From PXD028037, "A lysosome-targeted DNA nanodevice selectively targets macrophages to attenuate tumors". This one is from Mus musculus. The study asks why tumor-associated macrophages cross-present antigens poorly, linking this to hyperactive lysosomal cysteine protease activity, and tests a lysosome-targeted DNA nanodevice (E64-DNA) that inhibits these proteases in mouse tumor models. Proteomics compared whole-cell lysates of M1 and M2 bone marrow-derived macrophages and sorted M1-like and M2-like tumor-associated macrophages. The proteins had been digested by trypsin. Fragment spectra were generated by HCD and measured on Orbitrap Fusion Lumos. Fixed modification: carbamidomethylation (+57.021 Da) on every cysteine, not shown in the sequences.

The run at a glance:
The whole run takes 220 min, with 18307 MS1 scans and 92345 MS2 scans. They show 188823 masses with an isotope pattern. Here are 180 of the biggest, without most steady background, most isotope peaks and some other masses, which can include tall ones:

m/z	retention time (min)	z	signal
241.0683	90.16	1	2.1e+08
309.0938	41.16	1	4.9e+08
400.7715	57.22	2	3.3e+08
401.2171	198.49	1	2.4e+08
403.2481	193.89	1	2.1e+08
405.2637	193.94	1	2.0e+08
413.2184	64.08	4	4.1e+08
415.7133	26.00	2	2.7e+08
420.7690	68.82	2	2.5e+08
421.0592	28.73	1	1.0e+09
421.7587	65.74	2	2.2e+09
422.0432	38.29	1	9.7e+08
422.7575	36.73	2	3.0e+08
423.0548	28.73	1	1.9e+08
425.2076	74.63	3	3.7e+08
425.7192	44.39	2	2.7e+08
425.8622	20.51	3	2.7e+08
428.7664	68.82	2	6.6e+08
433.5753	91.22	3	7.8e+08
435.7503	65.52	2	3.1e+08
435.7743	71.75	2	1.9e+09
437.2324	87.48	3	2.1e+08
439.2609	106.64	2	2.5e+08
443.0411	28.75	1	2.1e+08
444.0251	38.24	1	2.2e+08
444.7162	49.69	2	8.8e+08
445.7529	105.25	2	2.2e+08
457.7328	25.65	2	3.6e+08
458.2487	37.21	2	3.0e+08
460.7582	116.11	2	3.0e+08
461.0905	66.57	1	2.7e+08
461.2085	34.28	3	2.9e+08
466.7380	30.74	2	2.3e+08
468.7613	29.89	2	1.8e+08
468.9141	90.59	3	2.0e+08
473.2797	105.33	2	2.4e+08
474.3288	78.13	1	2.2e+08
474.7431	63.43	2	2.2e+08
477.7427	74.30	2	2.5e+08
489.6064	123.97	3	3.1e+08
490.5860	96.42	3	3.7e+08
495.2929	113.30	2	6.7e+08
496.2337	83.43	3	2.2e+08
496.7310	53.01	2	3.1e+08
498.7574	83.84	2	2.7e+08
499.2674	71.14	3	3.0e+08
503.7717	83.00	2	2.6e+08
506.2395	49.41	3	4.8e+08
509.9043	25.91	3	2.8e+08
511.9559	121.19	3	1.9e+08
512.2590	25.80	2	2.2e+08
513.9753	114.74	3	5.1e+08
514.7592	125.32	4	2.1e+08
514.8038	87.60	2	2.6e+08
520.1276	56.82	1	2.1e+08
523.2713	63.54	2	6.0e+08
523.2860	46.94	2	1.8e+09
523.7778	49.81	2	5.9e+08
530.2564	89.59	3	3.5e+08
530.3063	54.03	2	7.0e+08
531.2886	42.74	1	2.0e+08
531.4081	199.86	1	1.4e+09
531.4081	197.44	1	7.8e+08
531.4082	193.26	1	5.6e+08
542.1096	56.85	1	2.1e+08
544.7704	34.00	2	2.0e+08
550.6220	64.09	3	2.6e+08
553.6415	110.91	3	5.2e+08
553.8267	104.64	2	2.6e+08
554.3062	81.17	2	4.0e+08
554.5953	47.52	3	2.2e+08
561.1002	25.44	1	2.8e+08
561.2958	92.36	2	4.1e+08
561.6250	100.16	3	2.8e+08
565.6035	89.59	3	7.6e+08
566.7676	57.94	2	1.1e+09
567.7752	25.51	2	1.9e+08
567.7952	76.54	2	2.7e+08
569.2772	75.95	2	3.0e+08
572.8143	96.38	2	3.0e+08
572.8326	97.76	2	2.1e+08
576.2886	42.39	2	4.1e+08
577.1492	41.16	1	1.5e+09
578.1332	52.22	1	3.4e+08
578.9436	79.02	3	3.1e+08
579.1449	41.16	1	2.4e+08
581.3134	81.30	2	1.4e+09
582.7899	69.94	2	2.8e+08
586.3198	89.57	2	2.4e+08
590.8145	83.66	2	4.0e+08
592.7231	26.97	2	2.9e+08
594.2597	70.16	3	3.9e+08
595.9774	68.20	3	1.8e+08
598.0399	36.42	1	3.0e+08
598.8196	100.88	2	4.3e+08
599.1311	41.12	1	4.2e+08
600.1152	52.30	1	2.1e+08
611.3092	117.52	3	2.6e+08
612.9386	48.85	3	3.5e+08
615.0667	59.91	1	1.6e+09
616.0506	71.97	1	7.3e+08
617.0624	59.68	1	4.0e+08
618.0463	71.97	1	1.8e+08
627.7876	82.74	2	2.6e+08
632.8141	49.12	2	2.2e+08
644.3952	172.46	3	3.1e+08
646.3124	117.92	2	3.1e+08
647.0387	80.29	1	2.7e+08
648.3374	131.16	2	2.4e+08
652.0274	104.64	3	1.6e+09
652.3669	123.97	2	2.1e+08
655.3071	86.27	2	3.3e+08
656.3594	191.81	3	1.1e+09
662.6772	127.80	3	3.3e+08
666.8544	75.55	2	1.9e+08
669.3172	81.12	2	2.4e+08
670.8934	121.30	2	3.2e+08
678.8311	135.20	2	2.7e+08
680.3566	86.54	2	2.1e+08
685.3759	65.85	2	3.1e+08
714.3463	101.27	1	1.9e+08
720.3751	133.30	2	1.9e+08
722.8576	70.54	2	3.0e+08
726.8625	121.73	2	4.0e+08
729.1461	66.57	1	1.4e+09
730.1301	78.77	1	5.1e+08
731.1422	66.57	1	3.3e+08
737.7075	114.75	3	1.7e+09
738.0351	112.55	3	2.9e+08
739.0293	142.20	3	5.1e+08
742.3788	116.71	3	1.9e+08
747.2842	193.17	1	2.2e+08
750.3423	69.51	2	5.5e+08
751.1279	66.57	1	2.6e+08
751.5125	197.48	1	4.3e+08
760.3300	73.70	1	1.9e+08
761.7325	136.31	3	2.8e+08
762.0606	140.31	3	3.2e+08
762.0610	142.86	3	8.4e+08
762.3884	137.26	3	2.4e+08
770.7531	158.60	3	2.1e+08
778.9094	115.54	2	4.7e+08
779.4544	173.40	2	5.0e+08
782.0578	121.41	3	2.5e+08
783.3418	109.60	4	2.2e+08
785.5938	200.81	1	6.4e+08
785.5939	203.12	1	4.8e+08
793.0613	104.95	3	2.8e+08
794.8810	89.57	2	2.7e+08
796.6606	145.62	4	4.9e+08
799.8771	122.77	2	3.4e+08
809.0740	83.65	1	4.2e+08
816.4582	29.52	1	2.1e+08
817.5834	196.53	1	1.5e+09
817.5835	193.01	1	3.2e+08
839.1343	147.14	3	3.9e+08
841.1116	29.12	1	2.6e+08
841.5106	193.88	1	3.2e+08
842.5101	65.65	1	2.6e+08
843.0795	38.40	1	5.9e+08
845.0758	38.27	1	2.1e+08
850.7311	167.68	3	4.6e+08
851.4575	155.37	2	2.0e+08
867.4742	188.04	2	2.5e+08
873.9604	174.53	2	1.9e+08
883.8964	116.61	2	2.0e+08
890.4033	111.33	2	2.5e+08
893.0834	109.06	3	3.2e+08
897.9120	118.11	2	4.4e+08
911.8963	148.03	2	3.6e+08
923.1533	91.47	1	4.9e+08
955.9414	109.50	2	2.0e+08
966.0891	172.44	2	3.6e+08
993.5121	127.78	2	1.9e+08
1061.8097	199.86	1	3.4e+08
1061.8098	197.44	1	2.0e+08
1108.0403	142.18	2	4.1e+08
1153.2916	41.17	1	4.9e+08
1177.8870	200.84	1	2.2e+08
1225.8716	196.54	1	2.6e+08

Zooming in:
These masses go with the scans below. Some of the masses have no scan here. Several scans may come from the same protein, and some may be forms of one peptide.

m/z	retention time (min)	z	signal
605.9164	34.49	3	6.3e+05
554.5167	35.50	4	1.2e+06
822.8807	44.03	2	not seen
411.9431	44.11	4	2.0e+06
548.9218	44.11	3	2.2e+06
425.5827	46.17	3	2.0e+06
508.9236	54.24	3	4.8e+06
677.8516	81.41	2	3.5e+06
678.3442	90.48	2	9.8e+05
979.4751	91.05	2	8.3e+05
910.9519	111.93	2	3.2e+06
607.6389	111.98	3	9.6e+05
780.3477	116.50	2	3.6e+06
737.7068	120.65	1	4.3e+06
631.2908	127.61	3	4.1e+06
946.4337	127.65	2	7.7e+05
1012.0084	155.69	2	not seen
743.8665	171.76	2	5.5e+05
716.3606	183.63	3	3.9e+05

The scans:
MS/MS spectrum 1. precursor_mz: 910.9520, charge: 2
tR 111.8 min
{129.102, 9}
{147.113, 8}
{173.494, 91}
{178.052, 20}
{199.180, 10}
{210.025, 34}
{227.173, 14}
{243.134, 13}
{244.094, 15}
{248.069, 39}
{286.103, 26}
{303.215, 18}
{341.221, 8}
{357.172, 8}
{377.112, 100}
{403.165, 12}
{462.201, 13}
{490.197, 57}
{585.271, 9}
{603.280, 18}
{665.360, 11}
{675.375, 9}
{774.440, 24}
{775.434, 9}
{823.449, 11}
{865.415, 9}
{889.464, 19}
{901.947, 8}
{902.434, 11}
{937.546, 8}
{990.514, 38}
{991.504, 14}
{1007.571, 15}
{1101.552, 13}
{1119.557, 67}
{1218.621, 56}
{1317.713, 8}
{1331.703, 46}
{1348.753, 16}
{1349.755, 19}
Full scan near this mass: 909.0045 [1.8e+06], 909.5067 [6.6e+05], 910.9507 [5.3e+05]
Fragment annotation: 147.113 y1 +K | 774.440 y7 | 889.464 y8 +D | 990.514 y9 +T | 1119.557 y10 +E | 1218.621 y11 +V | 1331.703 y12 +L | 248.069 b2 +SC | 377.112 b3 +E | 490.197 b4 +I | 603.280 b5 +L | 129.102 y1-H2O | 1101.552 y10-H2O | 585.271 b5-H2O | 462.201 a4 | 901.947 precursor-H2O^2 | 902.434 precursor-NH3^2 | 199.180 internal IL-CO | 227.173 internal IL | 243.134 internal EI | 341.221 internal QLV | 403.165 internal CEI
Candidate sequences: {"SCEILVETDASEQLVK": 0.99}
From: CMRF35-like molecule 3 (Cd300ld3, Q6SJQ5)

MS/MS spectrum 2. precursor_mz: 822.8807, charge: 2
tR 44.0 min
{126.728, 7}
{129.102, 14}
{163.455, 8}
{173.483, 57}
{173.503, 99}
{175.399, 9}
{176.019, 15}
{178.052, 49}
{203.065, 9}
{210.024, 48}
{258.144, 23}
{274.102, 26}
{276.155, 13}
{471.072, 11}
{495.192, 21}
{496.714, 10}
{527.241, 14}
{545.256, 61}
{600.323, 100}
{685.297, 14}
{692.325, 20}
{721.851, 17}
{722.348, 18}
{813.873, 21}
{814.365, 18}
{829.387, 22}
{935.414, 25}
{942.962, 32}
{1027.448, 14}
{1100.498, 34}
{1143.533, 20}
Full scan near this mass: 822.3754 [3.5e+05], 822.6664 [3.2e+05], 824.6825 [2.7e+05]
Fragment annotation: 276.155 y2 +EK | 545.256 y5 +PGD | 692.325 y6 +F | 829.387 y7 +H | 1143.533 y10 +GEK | 721.851 y13^2 +ALD | 203.065 b2 +SD | 274.102 b3 +A | 1100.498 b10 | 685.297 b13^2 +PGD | 129.102 y1-H2O | 258.144 y2-H2O | 527.241 y5-H2O | 935.414 b9-H2O | 813.873 precursor-H2O^2 | 814.365 precursor-NH3^2 | 722.348 y13^2 M+1
Candidate sequences: {"SDALDGEKHFPGDEK": 0.99}
From: CMRF35-like molecule 3 (Cd300ld3, Q6SJQ5)

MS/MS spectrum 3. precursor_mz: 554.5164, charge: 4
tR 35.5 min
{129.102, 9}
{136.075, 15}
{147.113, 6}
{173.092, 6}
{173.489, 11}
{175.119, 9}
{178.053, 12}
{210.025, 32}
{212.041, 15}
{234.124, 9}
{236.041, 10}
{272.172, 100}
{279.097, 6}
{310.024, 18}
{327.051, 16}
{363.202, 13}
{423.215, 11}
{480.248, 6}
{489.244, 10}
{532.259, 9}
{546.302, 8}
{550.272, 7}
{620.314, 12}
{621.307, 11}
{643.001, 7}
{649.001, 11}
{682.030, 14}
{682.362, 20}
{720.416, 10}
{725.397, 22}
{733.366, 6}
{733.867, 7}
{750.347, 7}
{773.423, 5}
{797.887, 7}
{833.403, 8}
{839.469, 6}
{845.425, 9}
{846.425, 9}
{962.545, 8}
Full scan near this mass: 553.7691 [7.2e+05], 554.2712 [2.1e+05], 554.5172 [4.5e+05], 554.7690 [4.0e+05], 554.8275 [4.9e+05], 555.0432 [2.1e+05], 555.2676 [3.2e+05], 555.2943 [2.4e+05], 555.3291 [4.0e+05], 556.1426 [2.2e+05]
Fragment annotation: 175.119 y1 +R | 272.172 y2 +P | 621.307 y5 +AYD | 750.347 y6 +E | 725.397 b6 | 363.202 b6^2 | 620.314 b10^2 | 733.366 b12^2 +PE | 489.244 b12^3 | 797.887 b13^2 +E | 532.259 b13^3 | 833.403 b14^2 +A | 279.097 internal YD | 136.075 imm Y | 733.867 b12^2 M+1
Candidate sequences: {"VRKPEDPKECPEEAYDPR": 0.90}
From: PSME3-interacting protein (Psme3ip1, Q91WE2)

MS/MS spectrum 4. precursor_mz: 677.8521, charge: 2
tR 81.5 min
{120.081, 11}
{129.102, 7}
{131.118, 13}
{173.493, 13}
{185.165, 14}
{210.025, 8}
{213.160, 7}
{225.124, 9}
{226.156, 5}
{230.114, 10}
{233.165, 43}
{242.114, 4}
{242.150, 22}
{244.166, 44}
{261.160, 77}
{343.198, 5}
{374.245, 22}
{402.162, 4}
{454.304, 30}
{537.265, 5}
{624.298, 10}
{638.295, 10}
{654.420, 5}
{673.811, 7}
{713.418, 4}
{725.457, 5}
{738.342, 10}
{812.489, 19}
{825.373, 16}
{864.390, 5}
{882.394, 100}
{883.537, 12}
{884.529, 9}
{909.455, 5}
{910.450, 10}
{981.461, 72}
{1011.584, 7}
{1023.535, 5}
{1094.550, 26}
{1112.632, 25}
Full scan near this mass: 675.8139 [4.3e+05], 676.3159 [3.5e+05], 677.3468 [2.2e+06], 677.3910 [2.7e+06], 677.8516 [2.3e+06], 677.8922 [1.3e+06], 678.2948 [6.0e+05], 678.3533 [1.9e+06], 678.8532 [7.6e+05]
Fragment annotation: 537.265 y5 | 624.298 y6 +S | 738.342 y7 +N | 825.373 y8 +S | 882.394 y9 +G | 981.461 y10 +V | 1094.550 y11 +I | 261.160 b2 +LF | 374.245 b3 +I | 864.390 y9-H2O | 233.165 a2 | 185.165 internal IV-CO | 213.160 internal IV | 120.081 imm F
Candidate sequences: {"LFIVGSNSSSSTR": 0.99}
From: Glutamate--cysteine ligase regulatory subunit (Gclm, O09172)
Probable second peptide in the scan: LQTQASATVPIPK, charge 2, m/z 677.39; its peaks: 242.150 b2 | 244.166 y2 | 343.198 b3 | 454.304 y4 | 654.420 y6 | 725.457 y7 | 812.489 y8 | 1011.584 y10 | 1112.632 y11

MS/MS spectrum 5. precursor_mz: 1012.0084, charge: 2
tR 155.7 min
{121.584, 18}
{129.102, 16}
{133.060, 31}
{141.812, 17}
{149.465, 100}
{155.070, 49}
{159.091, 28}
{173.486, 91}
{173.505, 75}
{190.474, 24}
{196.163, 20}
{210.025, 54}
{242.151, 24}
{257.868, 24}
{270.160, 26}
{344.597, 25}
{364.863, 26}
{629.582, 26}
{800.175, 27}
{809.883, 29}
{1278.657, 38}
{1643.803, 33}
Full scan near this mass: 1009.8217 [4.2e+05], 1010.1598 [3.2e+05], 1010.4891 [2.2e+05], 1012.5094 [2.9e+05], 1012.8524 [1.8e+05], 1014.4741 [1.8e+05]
Fragment annotation: nothing assigned
Candidate sequences: unidentified

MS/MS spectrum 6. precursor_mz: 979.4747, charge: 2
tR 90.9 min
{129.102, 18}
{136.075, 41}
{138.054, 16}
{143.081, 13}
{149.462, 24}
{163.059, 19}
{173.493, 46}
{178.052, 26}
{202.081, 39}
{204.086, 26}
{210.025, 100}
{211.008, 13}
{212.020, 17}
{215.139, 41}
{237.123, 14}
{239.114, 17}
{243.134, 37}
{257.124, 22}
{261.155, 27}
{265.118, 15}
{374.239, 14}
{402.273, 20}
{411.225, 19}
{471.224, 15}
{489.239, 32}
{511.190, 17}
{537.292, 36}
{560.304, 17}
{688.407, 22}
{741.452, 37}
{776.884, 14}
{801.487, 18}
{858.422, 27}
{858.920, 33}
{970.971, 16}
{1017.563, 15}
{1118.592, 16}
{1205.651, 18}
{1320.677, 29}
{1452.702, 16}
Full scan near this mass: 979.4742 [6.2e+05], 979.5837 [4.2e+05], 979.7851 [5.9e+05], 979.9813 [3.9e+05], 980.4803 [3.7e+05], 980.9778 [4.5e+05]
Fragment annotation: 261.155 y2 +NK | 374.239 y3 +I | 560.304 y5 +AD | 688.407 y6 +K | 801.487 y7 +I | 1017.563 y9 +TD | 1118.592 y10 +T | 1205.651 y11 +S | 1320.677 y12 +D | 776.884 y14^2 +TM | 858.422 y15^2 +Y | 243.134 b2 +EI | 129.102 y1-H2O | 489.239 b4-H2O | 215.139 a2 | 970.971 precursor-NH3^2 | 511.190 internal YTMD | 136.075 imm Y | 858.920 y15^2 M+1
Candidate sequences: {"EIYTMDSTTDIKADINK": 0.99}
From: Lysosome-associated membrane glycoprotein 1 (Lamp1, P11438)

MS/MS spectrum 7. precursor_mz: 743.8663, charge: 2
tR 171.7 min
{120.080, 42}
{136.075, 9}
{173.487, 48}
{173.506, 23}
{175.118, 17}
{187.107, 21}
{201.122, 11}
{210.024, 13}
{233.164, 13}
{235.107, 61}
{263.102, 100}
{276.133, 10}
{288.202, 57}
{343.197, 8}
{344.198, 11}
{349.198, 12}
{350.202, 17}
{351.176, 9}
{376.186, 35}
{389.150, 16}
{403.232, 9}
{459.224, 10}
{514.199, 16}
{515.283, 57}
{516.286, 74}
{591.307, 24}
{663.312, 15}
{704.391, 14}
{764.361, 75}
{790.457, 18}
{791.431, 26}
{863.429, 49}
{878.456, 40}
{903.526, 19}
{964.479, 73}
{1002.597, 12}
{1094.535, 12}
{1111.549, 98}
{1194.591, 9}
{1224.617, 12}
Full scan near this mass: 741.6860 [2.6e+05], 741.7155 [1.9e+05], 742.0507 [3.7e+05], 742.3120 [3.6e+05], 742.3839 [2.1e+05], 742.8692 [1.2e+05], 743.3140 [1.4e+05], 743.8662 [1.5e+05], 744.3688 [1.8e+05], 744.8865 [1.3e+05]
Fragment annotation: 175.118 y1 +R | 288.202 y2 +L | 403.232 y3 +D | 663.312 y5 +ME | 764.361 y6 +T | 863.429 y7 +V | 964.479 y8 +T | 1111.549 y9 +F | 1224.617 y10 +I | 263.102 b2 +DF | 376.186 b3 +I | 235.107 a2 | 201.122 internal TV | 120.080 imm F
Candidate sequences: {"DFIFTVTMEDLR": 0.99}
From: CMRF35-like molecule 3 (Cd300ld3, Q6SJQ5) (or a close relative)

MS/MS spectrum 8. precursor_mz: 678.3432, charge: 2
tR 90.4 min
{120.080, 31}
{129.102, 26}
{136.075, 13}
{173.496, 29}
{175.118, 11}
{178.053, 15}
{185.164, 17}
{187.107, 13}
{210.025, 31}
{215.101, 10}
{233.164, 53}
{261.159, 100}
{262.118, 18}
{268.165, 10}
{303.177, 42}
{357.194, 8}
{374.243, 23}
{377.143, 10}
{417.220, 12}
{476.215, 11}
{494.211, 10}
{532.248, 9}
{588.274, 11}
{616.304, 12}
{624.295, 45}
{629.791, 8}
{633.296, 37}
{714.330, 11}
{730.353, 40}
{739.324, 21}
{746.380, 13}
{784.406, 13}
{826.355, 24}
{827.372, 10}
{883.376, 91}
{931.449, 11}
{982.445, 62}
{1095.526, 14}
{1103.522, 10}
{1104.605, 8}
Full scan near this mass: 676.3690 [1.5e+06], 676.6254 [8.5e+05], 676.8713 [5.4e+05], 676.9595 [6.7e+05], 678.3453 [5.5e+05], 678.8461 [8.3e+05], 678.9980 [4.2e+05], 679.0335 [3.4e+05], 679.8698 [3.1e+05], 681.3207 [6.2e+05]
Compared with scan 4, the neutral mass is about 0.98 Da heavier. Shared peaks include scan 4's b2, b3 and y6. Moved by the same mass: scan 4's y7 to 739.324, y8 to 826.355, y9 to 883.376, y10 to 982.445, y11 to 1095.526.
Fragment annotation: 175.118 y1 +R | 624.295 y6 | 739.324 y7 +N(+0.98) | 826.355 y8 +S | 883.376 y9 +G | 982.445 y10 +V | 1095.526 y11 +I | 261.159 b2 +LF | 374.243 b3 +I | 233.164 a2 | 120.080 imm F
Candidate sequences: {"LFIVGSN(+0.98)SSSSTR": 0.99}
From: Glutamate--cysteine ligase regulatory subunit (Gclm, O09172)

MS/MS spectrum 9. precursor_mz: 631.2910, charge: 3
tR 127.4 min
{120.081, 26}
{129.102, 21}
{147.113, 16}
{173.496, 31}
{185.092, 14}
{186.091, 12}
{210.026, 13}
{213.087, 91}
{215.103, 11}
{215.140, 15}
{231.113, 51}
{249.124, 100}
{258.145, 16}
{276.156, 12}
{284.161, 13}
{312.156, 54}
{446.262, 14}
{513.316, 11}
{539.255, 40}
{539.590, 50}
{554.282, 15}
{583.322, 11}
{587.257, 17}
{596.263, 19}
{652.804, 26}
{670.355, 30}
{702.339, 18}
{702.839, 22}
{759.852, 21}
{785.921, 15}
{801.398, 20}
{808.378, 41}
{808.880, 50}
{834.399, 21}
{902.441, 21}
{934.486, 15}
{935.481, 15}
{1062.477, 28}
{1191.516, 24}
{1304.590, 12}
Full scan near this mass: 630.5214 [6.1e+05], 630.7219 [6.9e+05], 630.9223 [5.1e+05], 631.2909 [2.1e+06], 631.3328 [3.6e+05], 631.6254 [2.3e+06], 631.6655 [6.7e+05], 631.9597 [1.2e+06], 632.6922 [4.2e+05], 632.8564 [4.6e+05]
Fragment annotation: 147.113 y1 +K | 276.156 y2 +E | 446.262 y4 +AV | 583.322 y5 +H | 670.355 y6 +S | 801.398 y7 +M | 902.441 y8 +T | 1062.477 y9 +C | 1191.516 y10 +E | 596.263 y10^2 | 1304.590 y11 +L | 652.804 y11^2 | 702.339 y12^2 +V | 759.852 y13^2 +D | 808.378 y14^2 +P | 539.255 y14^3 | 129.102 y1-H2O | 258.145 y2-H2O | 587.257 y10-H2O^2 | 249.124 a2 | 185.092 internal PD-CO | 213.087 internal PD | 215.103 internal DV | 312.156 internal PDV | 554.282 internal PDVLE | 120.081 imm F | 539.590 y14^3 M+1 | 702.839 y12^2 M+1 | 808.880 y14^2 M+1
Candidate sequences: {"EFPDVLECTMSHAVEK": 0.99}
From: Glutamate--cysteine ligase regulatory subunit (Gclm, O09172)

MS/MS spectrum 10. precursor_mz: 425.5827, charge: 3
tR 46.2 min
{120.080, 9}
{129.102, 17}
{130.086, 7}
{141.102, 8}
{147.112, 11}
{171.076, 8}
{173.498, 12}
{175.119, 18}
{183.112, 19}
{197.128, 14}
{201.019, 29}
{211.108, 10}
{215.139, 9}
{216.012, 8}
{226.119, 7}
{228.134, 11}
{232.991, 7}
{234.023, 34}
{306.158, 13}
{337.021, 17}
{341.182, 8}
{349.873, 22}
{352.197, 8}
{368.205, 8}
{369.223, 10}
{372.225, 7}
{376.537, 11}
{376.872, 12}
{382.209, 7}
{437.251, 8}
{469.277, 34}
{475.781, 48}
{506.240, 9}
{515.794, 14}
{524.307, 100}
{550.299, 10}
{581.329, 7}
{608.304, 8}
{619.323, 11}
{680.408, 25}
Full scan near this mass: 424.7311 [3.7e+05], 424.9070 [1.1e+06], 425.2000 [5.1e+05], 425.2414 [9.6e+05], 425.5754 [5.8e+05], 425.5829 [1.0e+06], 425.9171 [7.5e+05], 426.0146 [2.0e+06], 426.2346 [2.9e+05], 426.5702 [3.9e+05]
Fragment annotation: 175.119 y1 +R | 369.223 y3 +PP | 680.408 y6 +PIT | 475.781 y9^2 +GGR | 524.307 y10^2 +P | 349.873 y10^3 | 581.329 y11^2 +N | 228.134 b2 +LN | 382.209 b4 +PG | 352.197 y3-NH3 | 515.794 y10-NH3^2 | 211.108 b2-NH3 | 197.128 internal IT-H2O | 215.139 internal IT | 368.205 internal PGGR
Candidate sequences: {"LNPGGRPITPPR": 0.99}
From: Serine/threonine-protein phosphatase PP1-alpha catalytic subunit (Ppp1ca, P62137)

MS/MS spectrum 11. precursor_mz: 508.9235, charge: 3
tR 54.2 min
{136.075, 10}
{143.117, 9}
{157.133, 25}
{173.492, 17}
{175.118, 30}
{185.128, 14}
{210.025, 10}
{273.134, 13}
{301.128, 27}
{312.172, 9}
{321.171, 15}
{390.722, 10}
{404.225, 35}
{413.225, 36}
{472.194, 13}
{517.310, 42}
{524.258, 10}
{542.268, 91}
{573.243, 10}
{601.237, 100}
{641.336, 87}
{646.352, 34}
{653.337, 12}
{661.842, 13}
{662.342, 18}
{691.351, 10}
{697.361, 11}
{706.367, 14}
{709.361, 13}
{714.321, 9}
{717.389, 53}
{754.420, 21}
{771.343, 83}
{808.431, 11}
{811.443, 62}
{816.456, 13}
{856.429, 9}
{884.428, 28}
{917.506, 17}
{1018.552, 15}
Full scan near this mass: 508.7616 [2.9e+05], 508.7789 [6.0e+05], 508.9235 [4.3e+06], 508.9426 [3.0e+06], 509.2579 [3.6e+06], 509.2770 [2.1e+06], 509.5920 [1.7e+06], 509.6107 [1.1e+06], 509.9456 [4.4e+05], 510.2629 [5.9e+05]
Fragment annotation: 175.118 y1 +R | 413.225 y3 +TH | 542.268 y4 +E | 641.336 y5 +V | 321.171 y5^2 | 754.420 y6 +L | 811.443 y7 +G | 301.128 b2 +HY | 472.194 b5 +GGG | 601.237 b6 +E | 714.321 b7 +I | 771.343 b8 +G | 884.428 b9 +L | 524.258 y4-H2O | 273.134 a2 | 573.243 a6 | 856.429 a9 | 136.075 imm Y
Candidate sequences: {"HYGGGEIGLVETHR": 0.99}
From: CMRF35-like molecule 3 (Cd300ld3, Q6SJQ5)
Probable second peptide in the scan: LAQGHTTVAELTQR, charge 3, m/z 508.94; its peaks: 185.128 b2 | 404.225 y3 | 517.310 y4 | 646.352 y5 | 709.361 b7 | 717.389 y6 | 808.431 b8 | 816.456 y7 | 917.506 y8 | 1018.552 y9

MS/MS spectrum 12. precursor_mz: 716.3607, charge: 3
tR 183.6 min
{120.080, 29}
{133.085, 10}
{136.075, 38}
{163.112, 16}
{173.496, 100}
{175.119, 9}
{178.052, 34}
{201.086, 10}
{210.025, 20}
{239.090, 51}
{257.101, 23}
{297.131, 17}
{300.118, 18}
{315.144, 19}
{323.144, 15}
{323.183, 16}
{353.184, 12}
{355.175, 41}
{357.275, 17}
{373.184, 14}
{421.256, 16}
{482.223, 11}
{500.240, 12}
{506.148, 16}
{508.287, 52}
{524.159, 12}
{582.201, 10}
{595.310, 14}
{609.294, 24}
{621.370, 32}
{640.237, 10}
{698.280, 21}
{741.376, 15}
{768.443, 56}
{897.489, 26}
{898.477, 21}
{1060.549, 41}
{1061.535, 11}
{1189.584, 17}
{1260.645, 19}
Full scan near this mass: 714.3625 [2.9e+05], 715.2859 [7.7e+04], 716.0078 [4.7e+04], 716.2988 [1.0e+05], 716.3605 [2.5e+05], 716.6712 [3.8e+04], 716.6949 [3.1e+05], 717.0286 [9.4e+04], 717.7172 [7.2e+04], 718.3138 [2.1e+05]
Fragment annotation: 175.119 y1 +R | 421.256 y3 +FV | 508.287 y4 +S | 621.370 y5 +L | 768.443 y6 +F | 897.489 y7 +E | 1060.549 y8 +Y | 1189.584 y9 +E | 595.310 y9^2 | 1260.645 y10 +A | 300.118 b3-H2O | 500.240 b5-H2O | 741.376 b7-H2O | 201.086 internal AE | 120.080 imm F | 136.075 imm Y
Candidate sequences: {"ESTVTLQQAEYEFLSFVR": 0.99}
From: Oligoribonuclease, mitochondrial (Rexo2, Q9D8S4)

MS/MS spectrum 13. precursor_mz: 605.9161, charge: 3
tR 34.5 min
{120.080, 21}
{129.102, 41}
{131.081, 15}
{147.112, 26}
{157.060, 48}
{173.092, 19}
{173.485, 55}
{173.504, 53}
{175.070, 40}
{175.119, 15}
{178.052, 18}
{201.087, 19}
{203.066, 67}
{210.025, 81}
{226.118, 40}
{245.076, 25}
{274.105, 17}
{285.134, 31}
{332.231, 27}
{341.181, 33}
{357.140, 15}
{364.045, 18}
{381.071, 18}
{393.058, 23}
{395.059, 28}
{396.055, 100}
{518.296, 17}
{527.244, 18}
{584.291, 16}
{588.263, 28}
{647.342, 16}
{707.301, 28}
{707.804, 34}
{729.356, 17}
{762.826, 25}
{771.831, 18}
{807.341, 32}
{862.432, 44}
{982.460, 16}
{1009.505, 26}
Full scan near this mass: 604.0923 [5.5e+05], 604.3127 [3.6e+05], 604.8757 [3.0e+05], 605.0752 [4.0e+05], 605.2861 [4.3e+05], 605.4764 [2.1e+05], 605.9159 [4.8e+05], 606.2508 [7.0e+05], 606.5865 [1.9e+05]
Fragment annotation: 147.112 y1 +K | 332.231 y3 +GK | 518.296 y5 +AD | 647.342 y6 +E | 862.432 y8 +SQ | 1009.505 y9 +F | 707.301 y12^2 +DEC | 771.831 y13^2 +E | 807.341 y14^2 +A | 203.066 b2 +SD | 274.105 b3 +A | 129.102 y1-H2O | 762.826 y13-H2O^2 | 175.070 a2 | 120.080 imm F | 707.804 y12^2 M+1
Candidate sequences: {"SDAEDECFSQEADGKK": 0.99}
From: Phosphatidylinositol 4-kinase alpha (Pi4ka, E9Q3L2)

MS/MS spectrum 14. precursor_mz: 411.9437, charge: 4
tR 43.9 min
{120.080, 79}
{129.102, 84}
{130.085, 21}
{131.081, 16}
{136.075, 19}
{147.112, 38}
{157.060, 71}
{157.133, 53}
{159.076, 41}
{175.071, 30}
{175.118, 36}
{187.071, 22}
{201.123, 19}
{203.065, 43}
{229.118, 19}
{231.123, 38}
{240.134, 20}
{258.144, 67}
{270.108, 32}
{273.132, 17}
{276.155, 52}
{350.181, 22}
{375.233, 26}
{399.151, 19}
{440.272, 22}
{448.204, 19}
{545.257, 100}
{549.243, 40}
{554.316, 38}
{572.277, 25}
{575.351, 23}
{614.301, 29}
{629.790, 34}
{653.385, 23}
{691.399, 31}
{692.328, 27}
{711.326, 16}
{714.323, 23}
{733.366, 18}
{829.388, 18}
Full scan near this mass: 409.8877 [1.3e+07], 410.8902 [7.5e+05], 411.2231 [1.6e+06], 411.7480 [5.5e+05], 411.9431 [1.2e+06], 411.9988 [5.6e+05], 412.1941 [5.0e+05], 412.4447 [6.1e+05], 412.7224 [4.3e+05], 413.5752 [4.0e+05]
Same neutral mass as scan 2, in a different charge state and at about the same time. Recurring here: that scan's b2, y2, y5, y6 and y7.
Fragment annotation: 147.112 y1 +K | 276.155 y2 +E | 448.204 y4 +GD | 545.257 y5 +P | 273.132 y5^2 | 692.328 y6 +F | 829.388 y7 +H | 572.277 y10^2 +GEK | 629.790 y11^2 +D | 203.065 b2 +SD | 129.102 y1-H2O | 130.085 y1-NH3 | 258.144 y2-H2O | 175.071 a2 | 159.076 internal DA-CO | 187.071 internal DA | 201.123 internal LD-CO | 229.118 internal LD | 270.108 internal PGD | 399.151 internal PGDE | 120.080 imm F
Candidate sequences: {"SDALDGEKHFPGDEK": 0.99}
From: CMRF35-like molecule 3 (Cd300ld3, Q6SJQ5)

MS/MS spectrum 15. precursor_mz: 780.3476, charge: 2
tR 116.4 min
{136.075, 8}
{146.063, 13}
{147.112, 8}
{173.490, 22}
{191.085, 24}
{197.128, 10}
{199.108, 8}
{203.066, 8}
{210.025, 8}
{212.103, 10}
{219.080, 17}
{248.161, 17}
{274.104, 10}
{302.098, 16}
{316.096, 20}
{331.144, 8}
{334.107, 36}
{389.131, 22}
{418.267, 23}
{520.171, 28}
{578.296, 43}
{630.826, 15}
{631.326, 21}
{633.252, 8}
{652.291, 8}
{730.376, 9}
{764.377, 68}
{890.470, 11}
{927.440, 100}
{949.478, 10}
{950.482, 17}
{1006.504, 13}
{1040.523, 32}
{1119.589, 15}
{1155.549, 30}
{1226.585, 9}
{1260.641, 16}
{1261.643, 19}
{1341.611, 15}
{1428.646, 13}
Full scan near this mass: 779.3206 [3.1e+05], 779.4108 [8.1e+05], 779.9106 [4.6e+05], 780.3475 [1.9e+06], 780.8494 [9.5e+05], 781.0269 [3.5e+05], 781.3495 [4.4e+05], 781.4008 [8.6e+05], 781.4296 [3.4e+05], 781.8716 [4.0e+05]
Fragment annotation: 147.112 y1 +K | 248.161 y2 +T | 418.267 y4 +GI | 578.296 y5 +C | 764.377 y6 +W | 927.440 y7 +Y | 1040.523 y8 +I | 1155.549 y9 +D | 1226.585 y10 +A | 1341.611 y11 +D | 1428.646 y12 +S | 219.080 b2 +MS | 334.107 b3 +D | 520.171 b5 +AD | 633.252 b6 +I | 316.096 b3-H2O | 191.085 a2 | 203.066 internal SD | 274.104 internal SDA | 302.098 internal DAD | 331.144 internal CGI | 389.131 internal SDAD | 136.075 imm Y
Candidate sequences: {"MSDADIYWCGITK": 0.99}
From: CMRF35-like molecule 3 (Cd300ld3, Q6SJQ5)

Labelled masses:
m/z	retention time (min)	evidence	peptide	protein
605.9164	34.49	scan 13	SDAEDECFSQEADGKK	Pi4ka
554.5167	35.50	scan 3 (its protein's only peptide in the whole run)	VRKPEDPKECPEEAYDPR	Psme3ip1 (rests on one peptide)
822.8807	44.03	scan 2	SDALDGEKHFPGDEK	Cd300ld3
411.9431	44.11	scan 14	SDALDGEKHFPGDEK	Cd300ld3
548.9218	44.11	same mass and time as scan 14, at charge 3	SDALDGEKHFPGDEK	Cd300ld3
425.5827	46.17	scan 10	LNPGGRPITPPR	Ppp1ca
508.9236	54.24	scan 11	HYGGGEIGLVETHR	Cd300ld3
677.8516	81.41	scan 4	LFIVGSNSSSSTR	Gclm
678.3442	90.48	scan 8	LFIVGSN(+0.98)SSSSTR	Gclm
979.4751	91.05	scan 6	EIYTMDSTTDIKADINK	Lamp1
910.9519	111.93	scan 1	SCEILVETDASEQLVK	Cd300ld3
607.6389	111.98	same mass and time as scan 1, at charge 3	SCEILVETDASEQLVK	Cd300ld3
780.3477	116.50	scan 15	MSDADIYWCGITK	Cd300ld3
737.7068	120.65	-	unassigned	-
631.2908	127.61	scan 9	EFPDVLECTMSHAVEK	Gclm
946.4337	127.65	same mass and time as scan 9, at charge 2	EFPDVLECTMSHAVEK	Gclm
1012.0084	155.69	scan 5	unassigned	-
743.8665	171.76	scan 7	DFIFTVTMEDLR	Cd300ld3 (or a close relative)
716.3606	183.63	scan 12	ESTVTLQQAEYEFLSFVR	Rexo2

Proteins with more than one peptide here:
- Scans 1, 2, 7, 11, 14 and 15: 5 peptides of CMRF35-like molecule 3 (Cd300ld3, Q6SJQ5). These scans cover residues 61-76, 88-112 and 217-245 of its 245 residues. 1 of the peptides could also come from a close relative.
- Scans 4, 8 and 9: 2 peptides of Glutamate--cysteine ligase regulatory subunit (Gclm, O09172). These scans cover residues 65-80 and 95-107 of its 274 residues.